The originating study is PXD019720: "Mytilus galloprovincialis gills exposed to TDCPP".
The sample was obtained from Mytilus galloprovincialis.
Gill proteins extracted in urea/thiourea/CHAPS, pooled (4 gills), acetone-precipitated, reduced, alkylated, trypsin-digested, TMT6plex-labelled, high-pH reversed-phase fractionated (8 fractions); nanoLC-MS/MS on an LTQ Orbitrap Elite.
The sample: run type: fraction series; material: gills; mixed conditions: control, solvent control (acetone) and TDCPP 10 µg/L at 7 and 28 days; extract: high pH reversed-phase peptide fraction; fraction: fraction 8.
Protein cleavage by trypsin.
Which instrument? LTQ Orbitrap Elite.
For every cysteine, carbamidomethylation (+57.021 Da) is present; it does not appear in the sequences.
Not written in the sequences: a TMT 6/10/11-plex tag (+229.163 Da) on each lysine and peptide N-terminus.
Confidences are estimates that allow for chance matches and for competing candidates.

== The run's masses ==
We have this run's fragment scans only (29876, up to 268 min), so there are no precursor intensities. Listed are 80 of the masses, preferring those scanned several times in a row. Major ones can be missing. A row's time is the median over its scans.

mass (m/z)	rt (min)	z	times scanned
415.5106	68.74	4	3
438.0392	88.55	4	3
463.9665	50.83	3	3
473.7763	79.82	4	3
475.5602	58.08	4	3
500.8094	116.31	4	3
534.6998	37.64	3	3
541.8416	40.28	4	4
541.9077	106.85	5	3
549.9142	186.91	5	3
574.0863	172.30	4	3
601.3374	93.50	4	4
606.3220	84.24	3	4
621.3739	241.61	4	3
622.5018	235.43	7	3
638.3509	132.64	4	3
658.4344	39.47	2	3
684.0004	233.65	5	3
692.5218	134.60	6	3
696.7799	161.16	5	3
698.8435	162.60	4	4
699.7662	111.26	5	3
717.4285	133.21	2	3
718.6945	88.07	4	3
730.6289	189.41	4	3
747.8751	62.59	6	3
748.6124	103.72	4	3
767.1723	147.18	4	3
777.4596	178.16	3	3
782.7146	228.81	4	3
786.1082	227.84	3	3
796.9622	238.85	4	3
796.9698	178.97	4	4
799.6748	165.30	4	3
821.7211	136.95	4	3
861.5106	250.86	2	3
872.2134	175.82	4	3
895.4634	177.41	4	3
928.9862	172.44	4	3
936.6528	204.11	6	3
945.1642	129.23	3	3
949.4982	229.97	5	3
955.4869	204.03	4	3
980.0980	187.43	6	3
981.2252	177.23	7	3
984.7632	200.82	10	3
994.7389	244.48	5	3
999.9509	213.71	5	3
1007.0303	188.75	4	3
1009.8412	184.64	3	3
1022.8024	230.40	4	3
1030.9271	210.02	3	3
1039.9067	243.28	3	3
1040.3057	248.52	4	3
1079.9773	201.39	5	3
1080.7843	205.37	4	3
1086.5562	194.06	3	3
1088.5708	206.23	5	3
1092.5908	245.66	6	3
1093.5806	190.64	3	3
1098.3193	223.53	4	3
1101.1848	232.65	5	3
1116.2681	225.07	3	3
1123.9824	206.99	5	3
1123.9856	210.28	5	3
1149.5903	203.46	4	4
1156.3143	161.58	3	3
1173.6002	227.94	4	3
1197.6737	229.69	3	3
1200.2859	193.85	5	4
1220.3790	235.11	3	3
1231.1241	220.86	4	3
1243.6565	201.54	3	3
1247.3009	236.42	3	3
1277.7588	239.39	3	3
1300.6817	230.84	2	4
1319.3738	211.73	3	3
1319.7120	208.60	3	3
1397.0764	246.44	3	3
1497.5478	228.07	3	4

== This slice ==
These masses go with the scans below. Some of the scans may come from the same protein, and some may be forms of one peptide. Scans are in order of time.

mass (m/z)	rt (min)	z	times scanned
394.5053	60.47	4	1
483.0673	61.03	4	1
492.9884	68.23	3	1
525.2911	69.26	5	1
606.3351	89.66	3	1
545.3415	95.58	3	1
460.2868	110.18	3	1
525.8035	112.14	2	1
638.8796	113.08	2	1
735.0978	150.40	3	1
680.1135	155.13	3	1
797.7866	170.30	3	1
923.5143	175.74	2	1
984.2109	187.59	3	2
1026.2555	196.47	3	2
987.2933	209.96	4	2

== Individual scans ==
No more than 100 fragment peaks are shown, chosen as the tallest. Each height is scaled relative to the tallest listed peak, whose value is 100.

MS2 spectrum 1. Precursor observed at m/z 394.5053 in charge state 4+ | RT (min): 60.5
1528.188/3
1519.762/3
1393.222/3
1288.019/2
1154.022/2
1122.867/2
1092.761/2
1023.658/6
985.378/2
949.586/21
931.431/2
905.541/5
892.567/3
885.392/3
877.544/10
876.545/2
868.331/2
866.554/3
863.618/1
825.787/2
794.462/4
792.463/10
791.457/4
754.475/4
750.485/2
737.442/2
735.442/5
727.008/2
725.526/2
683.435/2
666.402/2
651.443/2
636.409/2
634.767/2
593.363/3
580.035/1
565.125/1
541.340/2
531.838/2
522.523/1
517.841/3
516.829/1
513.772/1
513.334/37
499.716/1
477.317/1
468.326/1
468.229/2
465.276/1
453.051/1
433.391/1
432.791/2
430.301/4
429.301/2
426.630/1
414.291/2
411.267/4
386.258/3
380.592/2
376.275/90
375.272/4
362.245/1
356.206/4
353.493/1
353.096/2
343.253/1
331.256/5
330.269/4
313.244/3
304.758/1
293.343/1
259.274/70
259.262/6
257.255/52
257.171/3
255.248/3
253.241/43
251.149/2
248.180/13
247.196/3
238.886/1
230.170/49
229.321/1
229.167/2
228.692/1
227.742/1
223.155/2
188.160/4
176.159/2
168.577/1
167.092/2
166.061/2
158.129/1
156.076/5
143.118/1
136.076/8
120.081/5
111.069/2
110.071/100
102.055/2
Match: KYAAGLHK, 99%
Protein: Sulfide:quinone oxidoreductase, mitochondrial (MGAL_10B058865, A0A8B6HA03)
Identified fragments:
110.071	imm(H)
136.076	imm(Y)
230.170	tag ion
257.171	y2++
376.275	y1
411.267	b3++
513.334	y2
531.838	b6++
683.435	y4
750.485	b2
754.475	y5
892.567	b4
949.586	b5

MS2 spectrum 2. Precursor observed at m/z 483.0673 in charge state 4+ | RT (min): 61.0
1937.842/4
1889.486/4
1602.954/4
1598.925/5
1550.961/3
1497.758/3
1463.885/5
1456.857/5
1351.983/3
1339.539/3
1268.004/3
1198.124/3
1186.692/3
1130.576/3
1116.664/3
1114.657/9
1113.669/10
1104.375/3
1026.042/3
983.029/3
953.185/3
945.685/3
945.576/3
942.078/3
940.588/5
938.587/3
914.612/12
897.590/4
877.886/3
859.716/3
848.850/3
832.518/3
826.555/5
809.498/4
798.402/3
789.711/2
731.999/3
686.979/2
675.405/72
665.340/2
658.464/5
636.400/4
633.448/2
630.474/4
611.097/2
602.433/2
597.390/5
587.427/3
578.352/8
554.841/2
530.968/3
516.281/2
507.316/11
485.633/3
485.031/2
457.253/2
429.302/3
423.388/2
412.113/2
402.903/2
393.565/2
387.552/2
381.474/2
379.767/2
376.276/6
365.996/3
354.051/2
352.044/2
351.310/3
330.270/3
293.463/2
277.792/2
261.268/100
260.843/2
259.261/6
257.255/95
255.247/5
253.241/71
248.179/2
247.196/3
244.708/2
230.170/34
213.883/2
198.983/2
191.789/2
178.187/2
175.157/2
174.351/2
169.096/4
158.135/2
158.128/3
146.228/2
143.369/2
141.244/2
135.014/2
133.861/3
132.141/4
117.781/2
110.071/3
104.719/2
Match: KAPAAKPAMK, 99%
Protein: Uncharacterized protein (MGAL_10B086790, A0A8B6C5U0)
Identified fragments:
230.170	tag ion
376.276	y1
507.316	y2
578.352	y3
587.427	b1
630.474	a2
636.400	y8++
658.464	b2
675.405	y4
826.555	b4
897.590	b5

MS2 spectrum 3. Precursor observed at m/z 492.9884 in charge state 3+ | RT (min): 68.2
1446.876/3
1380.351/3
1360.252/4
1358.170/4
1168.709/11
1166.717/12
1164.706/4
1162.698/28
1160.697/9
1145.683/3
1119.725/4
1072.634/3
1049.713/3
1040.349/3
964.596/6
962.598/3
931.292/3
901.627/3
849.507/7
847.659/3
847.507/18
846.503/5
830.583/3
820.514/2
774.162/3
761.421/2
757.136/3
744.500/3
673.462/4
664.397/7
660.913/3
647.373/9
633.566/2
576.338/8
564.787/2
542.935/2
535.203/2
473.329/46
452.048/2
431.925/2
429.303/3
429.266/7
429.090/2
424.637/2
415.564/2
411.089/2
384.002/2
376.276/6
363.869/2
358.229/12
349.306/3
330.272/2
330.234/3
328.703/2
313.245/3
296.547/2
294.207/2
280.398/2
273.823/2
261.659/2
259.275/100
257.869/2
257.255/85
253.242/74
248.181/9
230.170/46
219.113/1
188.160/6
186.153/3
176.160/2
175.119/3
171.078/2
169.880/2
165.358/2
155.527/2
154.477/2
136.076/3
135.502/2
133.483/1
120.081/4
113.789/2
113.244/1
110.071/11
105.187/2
Match: QAFAKPK, 99%
Protein: Twinfilin (MGAL_10B039668, A0A8B6C4B5)
Identified fragments:
120.081	imm(F)
230.170	tag ion
330.234	a1
358.229	b1
376.276	y1
429.266	b2
473.329	y2
576.338	b3
647.373	b4
830.583	y3
901.627	y4
1119.725	y6

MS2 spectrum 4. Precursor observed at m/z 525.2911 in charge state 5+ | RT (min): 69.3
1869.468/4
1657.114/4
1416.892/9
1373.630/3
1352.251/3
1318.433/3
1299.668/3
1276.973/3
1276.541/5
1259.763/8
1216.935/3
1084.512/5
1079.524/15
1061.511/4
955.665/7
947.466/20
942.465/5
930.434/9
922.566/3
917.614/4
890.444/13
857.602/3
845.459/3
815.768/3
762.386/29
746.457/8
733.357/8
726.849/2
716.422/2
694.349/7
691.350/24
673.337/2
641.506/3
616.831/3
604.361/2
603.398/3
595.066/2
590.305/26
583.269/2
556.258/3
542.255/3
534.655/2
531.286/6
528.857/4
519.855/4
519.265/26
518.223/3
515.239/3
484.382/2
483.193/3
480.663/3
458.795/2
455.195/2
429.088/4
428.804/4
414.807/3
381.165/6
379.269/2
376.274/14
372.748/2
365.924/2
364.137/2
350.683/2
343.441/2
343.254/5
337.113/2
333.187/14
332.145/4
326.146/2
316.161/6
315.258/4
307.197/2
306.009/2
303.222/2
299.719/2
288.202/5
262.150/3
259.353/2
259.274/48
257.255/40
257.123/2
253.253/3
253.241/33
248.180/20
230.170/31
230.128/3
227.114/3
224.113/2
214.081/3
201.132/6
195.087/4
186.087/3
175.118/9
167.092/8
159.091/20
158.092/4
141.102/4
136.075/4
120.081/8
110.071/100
Match: LKGVVTHSSGNHGQATAWASR, 99%
Protein: Serine racemase (MGAL_10B036410, A0A8B6D8G7)
Identified fragments:
110.071	imm(H)
158.092	y1-NH3
159.091	imm(W)
167.092	int(HG-CO)
175.118	y1
186.087	int(GQ)
195.087	int(HG)
230.170	tag ion
257.123	int(GQA)
262.150	y2
315.258	a1
316.161	y3-NH3
326.146	int(THS)
333.187	y3
343.254	b1
379.269	b3++
428.804	b4++
519.265	y4
519.855	b6-H2O++
528.857	b6++
590.305	y5
673.337	y6-H2O
691.350	y6
762.386	y7
890.444	y8
930.434	y9-NH3
947.466	y9
955.665	b5

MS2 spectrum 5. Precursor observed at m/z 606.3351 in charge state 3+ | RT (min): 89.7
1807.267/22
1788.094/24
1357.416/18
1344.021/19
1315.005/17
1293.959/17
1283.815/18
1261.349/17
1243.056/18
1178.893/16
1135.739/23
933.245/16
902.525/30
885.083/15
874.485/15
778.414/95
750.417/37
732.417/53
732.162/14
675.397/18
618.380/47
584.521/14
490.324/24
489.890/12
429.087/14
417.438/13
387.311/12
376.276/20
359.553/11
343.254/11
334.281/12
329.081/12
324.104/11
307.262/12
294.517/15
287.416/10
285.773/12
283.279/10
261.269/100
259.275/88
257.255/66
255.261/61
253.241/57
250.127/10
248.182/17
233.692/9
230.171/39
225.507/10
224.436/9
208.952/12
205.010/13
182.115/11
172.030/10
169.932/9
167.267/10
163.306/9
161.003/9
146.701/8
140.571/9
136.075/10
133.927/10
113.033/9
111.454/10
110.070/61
Match: LFQCHGLGGNQK, 98%
Protein: Polypeptide N-acetylgalactosaminyltransferase (MGAL_10B040723, A0A8B6DIB2)
Identified fragments:
110.070	imm(H)
230.171	tag ion
343.254	b1
376.276	y1
490.324	b2
618.380	b3
675.397	y4
732.417	y5
750.417	a4
778.414	b4
902.525	y7

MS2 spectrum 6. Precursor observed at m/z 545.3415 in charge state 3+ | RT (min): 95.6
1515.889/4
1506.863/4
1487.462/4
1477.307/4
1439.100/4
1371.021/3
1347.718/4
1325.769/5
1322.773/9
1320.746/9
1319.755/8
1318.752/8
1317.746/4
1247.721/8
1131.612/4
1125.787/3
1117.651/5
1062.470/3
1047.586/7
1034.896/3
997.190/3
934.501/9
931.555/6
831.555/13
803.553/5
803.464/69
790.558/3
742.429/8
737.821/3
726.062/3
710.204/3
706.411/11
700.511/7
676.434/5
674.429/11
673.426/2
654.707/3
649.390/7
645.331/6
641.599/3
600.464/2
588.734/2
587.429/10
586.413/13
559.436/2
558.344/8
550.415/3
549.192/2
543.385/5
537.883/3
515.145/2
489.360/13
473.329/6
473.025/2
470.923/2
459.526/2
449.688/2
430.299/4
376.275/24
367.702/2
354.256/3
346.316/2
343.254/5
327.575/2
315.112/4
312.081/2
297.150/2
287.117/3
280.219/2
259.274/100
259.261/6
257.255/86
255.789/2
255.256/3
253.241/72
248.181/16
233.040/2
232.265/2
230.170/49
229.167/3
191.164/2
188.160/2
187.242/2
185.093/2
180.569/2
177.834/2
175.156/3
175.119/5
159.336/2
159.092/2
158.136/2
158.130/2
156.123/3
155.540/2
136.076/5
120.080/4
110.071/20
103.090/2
Match: KLMPGCIK, 99%
Protein: Transgelin (MGAL_10B015749, A0A8B6CXE7)
Identified fragments:
230.170	tag ion
315.112	int(PGC)
376.275	y1
489.360	y2
559.436	a1
587.429	b1
649.390	y3
700.511	b2
706.411	y4
803.464	y5
803.553	a3
831.555	b3
934.501	y6
1047.586	y7

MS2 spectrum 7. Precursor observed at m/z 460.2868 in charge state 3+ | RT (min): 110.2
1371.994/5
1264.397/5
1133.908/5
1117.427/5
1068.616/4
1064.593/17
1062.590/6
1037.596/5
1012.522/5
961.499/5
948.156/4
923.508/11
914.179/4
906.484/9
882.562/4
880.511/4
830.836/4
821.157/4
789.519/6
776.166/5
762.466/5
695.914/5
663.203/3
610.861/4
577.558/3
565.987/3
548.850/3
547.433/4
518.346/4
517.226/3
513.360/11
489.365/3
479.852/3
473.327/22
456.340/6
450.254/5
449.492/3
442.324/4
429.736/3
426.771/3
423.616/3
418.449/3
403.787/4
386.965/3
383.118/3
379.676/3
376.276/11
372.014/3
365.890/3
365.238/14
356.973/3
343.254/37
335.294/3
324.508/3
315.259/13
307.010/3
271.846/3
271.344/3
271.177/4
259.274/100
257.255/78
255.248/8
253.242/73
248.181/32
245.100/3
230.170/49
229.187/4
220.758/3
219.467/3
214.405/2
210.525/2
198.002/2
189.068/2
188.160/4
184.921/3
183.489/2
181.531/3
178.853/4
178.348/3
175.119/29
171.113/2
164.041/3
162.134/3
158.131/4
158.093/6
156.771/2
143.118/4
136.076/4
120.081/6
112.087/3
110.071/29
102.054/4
Match: no peptide assigned

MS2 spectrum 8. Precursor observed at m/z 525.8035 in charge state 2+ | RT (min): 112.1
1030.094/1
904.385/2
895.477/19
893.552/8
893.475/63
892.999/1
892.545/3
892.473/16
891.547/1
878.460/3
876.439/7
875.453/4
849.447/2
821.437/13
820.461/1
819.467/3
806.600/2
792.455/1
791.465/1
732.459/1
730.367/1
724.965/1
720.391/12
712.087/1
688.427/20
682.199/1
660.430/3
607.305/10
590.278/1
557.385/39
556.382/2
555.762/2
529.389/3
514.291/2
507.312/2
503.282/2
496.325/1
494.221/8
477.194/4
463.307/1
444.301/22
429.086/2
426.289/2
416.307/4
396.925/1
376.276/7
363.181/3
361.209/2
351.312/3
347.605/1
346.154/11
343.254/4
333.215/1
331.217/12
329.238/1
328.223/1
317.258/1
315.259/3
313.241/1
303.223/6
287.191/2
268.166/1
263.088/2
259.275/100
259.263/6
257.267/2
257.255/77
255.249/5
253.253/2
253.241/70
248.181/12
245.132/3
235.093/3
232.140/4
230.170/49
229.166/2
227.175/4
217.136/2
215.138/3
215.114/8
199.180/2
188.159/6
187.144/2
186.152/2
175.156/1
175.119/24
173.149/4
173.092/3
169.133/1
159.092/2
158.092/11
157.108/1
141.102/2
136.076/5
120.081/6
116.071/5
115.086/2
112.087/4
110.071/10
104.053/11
Match: TILMMGR, 99%
Protein: Elongation factor 2 (MGAL_10B026869, A0A8B6EYD8)
Identified fragments:
104.053	imm(M)
112.087	imm(R-NH3)
157.108	y1-H2O
158.092	y1-NH3
175.119	y1
215.114	y2-NH3
230.170	tag ion
232.140	y2
303.223	a1
331.217	b1
346.154	y3-NH3
363.181	y3
416.307	a2
426.289	b2-H2O
444.301	b2
477.194	y4-NH3
494.221	y4
529.389	a3
557.385	b3
590.278	y5-NH3
607.305	y5
660.430	a4
688.427	b4
720.391	y6
819.467	b5

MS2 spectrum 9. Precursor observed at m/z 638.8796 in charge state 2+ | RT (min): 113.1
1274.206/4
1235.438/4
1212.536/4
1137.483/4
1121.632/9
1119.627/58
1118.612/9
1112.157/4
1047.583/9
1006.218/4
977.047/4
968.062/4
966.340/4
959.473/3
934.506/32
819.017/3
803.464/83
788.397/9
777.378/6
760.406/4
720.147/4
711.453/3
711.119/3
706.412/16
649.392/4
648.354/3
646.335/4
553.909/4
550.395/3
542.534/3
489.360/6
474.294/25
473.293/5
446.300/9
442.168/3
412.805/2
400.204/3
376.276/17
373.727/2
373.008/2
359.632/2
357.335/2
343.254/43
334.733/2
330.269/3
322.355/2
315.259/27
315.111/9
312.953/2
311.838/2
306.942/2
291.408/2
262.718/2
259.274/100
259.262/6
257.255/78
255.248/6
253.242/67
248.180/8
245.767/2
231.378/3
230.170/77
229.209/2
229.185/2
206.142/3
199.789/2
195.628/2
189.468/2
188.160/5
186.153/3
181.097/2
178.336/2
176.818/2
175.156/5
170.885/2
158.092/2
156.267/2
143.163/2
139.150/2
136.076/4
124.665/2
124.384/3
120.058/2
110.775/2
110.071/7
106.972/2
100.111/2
Against scan 6, this peptide measures about 357.26 Da lighter. Recurring here: that scan's y1, y2, y3, y4, y5 and y6. Shifted by that mass: that scan's b2 to 343.254 (b1 here), b3 to 474.294 (b2 here).
Match: LMPGCIK, 90%
Protein: Transgelin (MGAL_10B015749, A0A8B6CXE7)
Identified fragments:
230.170	tag ion
315.111	int(PGC)
315.259	a1
343.254	b1
376.276	y1
446.300	a2
474.294	b2
489.360	y2
649.392	y3
706.412	y4
760.406	a5
788.397	b5
803.464	y5
934.506	y6

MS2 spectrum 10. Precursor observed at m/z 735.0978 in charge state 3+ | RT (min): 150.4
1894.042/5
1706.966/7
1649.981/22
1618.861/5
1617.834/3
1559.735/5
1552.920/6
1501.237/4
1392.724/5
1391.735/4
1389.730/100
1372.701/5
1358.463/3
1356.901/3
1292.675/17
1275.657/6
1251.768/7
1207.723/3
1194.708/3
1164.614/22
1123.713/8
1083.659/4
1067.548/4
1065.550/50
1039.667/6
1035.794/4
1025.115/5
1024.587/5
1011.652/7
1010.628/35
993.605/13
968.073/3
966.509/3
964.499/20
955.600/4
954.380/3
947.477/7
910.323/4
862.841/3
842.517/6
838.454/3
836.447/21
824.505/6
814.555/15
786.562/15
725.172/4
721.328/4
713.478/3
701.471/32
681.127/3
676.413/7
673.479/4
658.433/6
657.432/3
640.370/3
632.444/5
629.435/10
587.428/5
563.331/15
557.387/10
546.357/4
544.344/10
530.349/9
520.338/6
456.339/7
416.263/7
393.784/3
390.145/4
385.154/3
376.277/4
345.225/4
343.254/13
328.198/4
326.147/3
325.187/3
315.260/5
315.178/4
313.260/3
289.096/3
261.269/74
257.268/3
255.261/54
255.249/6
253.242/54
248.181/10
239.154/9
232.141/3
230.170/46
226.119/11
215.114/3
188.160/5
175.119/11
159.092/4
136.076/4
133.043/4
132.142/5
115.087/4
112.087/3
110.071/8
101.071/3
Match: KNIPQVTQCIFALGR, 99%
Protein: Transgelin (MGAL_10B015749, A0A8B6CXE7)
Identified fragments:
101.071	imm(Q)
112.087	imm(R-NH3)
133.043	imm(C(cam))
175.119	y1
215.114	y2-NH3
230.170	tag ion
232.141	y2
325.187	int(NIP)
328.198	y3-NH3
345.225	y3
390.145	int(TQC)
416.263	y4
520.338	b5++
563.331	y5
587.428	b1
673.479	a2
676.413	y6
701.471	b2
786.562	a3
814.555	b3
836.447	y7
947.477	y8-NH3
964.499	y8
1039.667	b5
1065.550	y9
1164.614	y10
1275.657	y11-NH3
1292.675	y11
1372.701	y12-NH3
1389.730	y12

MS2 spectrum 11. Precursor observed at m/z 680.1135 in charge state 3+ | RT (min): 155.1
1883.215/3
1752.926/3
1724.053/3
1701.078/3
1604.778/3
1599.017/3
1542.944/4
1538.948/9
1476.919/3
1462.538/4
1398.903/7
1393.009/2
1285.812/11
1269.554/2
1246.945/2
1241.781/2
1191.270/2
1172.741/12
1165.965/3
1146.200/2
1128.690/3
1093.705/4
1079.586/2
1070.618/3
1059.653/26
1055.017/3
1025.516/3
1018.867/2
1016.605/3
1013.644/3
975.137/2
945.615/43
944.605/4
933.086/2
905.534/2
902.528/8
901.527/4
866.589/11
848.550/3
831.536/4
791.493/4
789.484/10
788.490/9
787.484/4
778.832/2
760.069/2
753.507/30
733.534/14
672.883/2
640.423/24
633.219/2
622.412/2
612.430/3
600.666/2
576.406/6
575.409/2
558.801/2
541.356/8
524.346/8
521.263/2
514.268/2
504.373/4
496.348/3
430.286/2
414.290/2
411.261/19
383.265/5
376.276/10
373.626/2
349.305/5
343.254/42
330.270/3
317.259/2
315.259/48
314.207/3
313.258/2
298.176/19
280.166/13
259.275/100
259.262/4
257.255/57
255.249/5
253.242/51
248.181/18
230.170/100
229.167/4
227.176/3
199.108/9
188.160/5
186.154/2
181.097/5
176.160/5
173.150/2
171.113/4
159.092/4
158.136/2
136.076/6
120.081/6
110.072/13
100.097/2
Match: IPTVLLLNPDKK, 99%
Protein: PH domain-containing protein (MGAL_10B044939, A0A8B6BZI0)
Identified fragments:
230.170	tag ion
280.166	int(PTV-H2O)
298.176	int(PTV)
314.207	int(TVL)
315.259	a1
343.254	b1
376.276	y1
411.261	int(PTVL)
524.346	int(PTVLL)
541.356	b3
612.430	a4
622.412	b4-H2O
640.423	b4
733.534	y2
753.507	b5
791.493	y10-NH3++
831.536	y3-NH3
848.550	y3
866.589	b6
945.615	y4
1059.653	y5
1093.705	b8
1172.741	y6
1285.812	y7
1398.903	y8
1599.017	y10

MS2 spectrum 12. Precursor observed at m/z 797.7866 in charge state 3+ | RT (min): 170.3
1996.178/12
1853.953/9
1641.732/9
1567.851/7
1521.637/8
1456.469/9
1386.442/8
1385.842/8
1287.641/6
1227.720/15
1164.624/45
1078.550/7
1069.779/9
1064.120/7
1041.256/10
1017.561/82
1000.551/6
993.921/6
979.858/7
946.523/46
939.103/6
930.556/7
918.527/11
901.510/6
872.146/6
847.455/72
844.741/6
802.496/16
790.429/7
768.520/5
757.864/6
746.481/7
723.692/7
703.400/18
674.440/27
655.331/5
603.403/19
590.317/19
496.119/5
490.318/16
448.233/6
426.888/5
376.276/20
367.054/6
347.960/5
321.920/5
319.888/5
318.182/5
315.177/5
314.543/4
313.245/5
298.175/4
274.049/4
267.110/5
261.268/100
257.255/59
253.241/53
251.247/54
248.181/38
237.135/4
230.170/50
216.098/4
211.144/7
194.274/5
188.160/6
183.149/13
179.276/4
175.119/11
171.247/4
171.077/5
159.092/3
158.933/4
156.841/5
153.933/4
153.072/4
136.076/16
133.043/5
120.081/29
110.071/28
Match: MQTISGVAFPISQQALNK, 99%
Protein: Twinfilin (MGAL_10B039668, A0A8B6C4B5)
Identified fragments:
120.081	imm(F)
230.170	tag ion
298.175	int(PIS)
318.182	int(VAF)
376.276	y1
490.318	y2
590.317	b3
603.403	y3
674.440	y4
703.400	b4
790.429	b5
802.496	y5
847.455	b6
918.527	a7
930.556	y6
946.523	b7
1017.561	b8
1164.624	b9
1227.720	y9

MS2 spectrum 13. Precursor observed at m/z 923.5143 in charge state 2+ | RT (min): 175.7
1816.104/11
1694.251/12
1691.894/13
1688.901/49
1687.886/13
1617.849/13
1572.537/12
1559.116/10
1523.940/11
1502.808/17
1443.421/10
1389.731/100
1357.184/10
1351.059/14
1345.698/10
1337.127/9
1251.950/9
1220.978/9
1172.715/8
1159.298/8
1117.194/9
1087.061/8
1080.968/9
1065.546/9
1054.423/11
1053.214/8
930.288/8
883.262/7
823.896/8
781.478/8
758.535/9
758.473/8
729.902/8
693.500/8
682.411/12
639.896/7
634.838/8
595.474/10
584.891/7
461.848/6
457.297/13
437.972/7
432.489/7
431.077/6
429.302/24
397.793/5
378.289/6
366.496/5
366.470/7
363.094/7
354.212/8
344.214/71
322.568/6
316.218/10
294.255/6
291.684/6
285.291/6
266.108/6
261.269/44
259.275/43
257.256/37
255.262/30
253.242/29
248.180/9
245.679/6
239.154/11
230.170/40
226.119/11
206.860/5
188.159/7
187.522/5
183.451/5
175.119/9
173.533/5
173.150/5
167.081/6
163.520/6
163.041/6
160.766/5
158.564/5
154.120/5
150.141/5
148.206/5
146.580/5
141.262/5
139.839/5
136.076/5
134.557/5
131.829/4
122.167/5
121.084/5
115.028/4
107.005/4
Against scan 10, this peptide measures about 357.26 Da lighter. Recurring here: that scan's y1, y9 and y12. Shifted by that mass: that scan's b2 to 344.214 (b1 here), b3 to 457.297 (b2 here), b5 to 682.411 (b4 here).
Match: NIPQVTQCIFALGR, 65%
Protein: Transgelin (MGAL_10B015749, A0A8B6CXE7), if the peptide is right
Identified fragments:
175.119	y1
230.170	tag ion
316.218	a1
344.214	b1
429.302	a2
457.297	b2
682.411	b4
781.478	b5
1065.546	y9
1389.731	y12
1502.808	y13

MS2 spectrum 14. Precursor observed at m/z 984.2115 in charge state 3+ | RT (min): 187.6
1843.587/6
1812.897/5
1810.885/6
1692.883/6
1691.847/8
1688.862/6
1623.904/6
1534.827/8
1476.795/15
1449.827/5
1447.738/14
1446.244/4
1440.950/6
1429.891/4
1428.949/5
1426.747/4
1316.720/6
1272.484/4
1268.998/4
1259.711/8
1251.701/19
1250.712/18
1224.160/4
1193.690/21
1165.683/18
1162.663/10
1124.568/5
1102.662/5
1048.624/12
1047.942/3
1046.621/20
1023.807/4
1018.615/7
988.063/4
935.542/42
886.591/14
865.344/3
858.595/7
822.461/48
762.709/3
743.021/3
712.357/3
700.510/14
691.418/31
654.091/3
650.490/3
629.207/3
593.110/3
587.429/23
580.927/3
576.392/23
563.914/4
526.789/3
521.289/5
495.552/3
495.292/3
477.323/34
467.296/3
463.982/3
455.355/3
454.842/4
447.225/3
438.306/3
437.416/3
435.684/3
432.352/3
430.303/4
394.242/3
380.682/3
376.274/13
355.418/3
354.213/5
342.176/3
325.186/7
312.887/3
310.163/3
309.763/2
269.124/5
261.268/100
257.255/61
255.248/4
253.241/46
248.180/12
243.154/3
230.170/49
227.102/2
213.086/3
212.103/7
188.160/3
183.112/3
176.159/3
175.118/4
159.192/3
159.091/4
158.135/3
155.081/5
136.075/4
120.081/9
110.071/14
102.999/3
Match: KIWCFGPEGTGPNLLMDVTK, 99%
Protein: Elongation factor 2 (MGAL_10B026869, A0A8B6EYD8)
Identified fragments:
120.081	imm(F)
159.091	imm(W)
230.170	tag ion
269.124	int(GPN)
325.186	int(PNL)
376.274	y1
477.323	y2
576.392	y3
587.429	b1
691.418	y4
700.510	b2
822.461	y5
858.595	a3
886.591	b3
935.542	y6
1046.621	b4
1048.624	y7
1162.663	y8
1193.690	b5
1250.712	b6
1259.711	y9
1476.795	b8

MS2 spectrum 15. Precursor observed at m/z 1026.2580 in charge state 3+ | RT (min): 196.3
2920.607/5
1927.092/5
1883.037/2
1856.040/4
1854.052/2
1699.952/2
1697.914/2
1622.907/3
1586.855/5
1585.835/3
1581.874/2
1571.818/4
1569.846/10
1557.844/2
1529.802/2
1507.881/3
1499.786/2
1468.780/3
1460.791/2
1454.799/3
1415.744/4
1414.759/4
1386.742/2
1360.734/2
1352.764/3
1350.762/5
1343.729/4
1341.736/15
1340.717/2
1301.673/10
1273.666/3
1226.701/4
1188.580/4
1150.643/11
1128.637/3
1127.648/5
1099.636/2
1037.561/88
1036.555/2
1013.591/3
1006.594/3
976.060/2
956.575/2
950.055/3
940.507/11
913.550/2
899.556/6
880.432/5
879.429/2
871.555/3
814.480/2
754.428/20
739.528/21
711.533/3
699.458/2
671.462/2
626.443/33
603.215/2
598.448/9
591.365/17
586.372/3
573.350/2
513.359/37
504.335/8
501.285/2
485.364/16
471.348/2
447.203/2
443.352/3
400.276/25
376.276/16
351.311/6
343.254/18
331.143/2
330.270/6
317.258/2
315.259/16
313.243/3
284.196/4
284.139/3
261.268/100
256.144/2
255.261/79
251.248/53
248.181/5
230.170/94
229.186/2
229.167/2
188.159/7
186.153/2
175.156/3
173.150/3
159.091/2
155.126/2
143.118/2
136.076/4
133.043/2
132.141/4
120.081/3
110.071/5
Match: IGIIICGGNVDIDKLPWYSQK, 99%
Protein: Serine racemase (MGAL_10B036410, A0A8B6D8G7)
Identified fragments:
133.043	imm(C(cam))
136.076	imm(Y)
159.091	imm(W)
230.170	tag ion
256.144	int(PW-CO)
284.139	int(PW)
284.196	int(GII)
315.259	a1
331.143	int(ICG)
343.254	b1
376.276	y1
400.276	b2
443.352	int(KL-CO)
447.203	int(PWY)
471.348	int(KL)
485.364	a3
504.335	y2
513.359	b3
573.350	y3-H2O
586.372	int(IDK)
591.365	y3
598.448	a4
626.443	b4
699.458	int(IDKL)
711.533	a5
739.528	b5
754.428	y4
899.556	b6
940.507	y5
956.575	b7
1013.591	b8
1037.561	y6
1127.648	b9
1150.643	y7
1226.701	b10
1341.736	b11
1507.881	y8
1569.846	b13
1622.907	y9
1927.092	b14

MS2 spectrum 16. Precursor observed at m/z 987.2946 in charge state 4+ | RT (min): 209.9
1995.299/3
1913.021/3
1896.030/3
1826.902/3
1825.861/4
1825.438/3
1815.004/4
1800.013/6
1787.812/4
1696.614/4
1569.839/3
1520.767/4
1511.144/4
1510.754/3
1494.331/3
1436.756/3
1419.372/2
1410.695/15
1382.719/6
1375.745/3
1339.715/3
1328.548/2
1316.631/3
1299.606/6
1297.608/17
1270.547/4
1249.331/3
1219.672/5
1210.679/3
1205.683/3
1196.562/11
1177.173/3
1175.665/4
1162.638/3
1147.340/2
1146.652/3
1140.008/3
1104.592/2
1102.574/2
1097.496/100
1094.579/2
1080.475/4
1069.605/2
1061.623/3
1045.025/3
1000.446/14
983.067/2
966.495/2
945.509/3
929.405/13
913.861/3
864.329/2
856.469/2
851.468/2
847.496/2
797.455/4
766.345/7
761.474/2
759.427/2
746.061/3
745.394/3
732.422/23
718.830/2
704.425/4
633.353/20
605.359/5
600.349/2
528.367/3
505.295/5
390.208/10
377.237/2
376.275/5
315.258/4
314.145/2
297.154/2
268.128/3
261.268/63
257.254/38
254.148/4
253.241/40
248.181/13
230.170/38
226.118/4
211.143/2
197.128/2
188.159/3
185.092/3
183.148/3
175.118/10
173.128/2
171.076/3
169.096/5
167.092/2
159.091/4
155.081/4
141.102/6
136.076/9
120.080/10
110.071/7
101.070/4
Match: MKETAEAYLGKLVNNSVITVPAYFNDSQR, 90%
Identified fragments:
101.070	imm(Q)
120.080	imm(F)
136.076	imm(Y)
175.118	y1
230.170	tag ion
390.208	y3
528.367	int(LGK)
766.345	y6
847.496	b3
929.405	y7
1000.446	y8
1061.623	b13++
1080.475	y9-NH3
1097.496	y9
1175.665	b15++
1196.562	y10
1210.679	b16-NH3++
1219.672	b7
1297.608	y11
1382.719	b8
1410.695	y12

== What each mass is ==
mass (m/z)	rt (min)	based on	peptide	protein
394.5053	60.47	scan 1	KYAAGLHK	Sulfide:quinone oxidoreductase, mitochondrial (A0A8B6HA03)
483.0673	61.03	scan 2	KAPAAKPAMK	Uncharacterized protein (A0A8B6C5U0)
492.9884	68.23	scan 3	QAFAKPK	Twinfilin (A0A8B6C4B5)
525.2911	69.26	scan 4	LKGVVTHSSGNHGQATAWASR	Serine racemase (A0A8B6D8G7)
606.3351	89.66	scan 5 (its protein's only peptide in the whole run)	LFQCHGLGGNQK	Polypeptide N-acetylgalactosaminyltransferase (A0A8B6DIB2) (rests on one peptide)
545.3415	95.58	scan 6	KLMPGCIK	Transgelin (A0A8B6CXE7)
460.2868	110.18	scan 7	unknown	-
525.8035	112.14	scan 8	TILMMGR	Elongation factor 2 (A0A8B6EYD8)
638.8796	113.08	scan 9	LMPGCIK	Transgelin (A0A8B6CXE7)
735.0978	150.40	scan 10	KNIPQVTQCIFALGR	Transgelin (A0A8B6CXE7)
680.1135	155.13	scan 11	IPTVLLLNPDKK	PH domain-containing protein (A0A8B6BZI0)
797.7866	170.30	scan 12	MQTISGVAFPISQQALNK	Twinfilin (A0A8B6C4B5)
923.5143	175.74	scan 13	NIPQVTQCIFALGR (uncertain)	Transgelin (A0A8B6CXE7), if the peptide is right
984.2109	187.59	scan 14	KIWCFGPEGTGPNLLMDVTK	Elongation factor 2 (A0A8B6EYD8)
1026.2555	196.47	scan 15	IGIIICGGNVDIDKLPWYSQK	Serine racemase (A0A8B6D8G7)
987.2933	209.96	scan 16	MKETAEAYLGKLVNNSVITVPAYFNDSQR	-

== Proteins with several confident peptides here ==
- Scans 3 and 12: 2 peptides of Twinfilin (MGAL_10B039668, A0A8B6C4B5). These scans cover residues 1-18 and 149-155 of its 171 residues.
- Scans 4 and 15: 2 peptides of Serine racemase (MGAL_10B036410, A0A8B6D8G7). These scans cover residues 72-92 and 307-327 of its 331 residues.
- Scans 6, 9 and 10: 3 peptides of Transgelin (MGAL_10B015749, A0A8B6CXE7). These scans cover residues 47-54 and 96-110 of its 172 residues. Scan 13 may belong here too.
- Scans 8 and 14: 2 peptides of Elongation factor 2 (MGAL_10B026869, A0A8B6EYD8). These scans cover residues 434-440 and 632-651 of its 842 residues.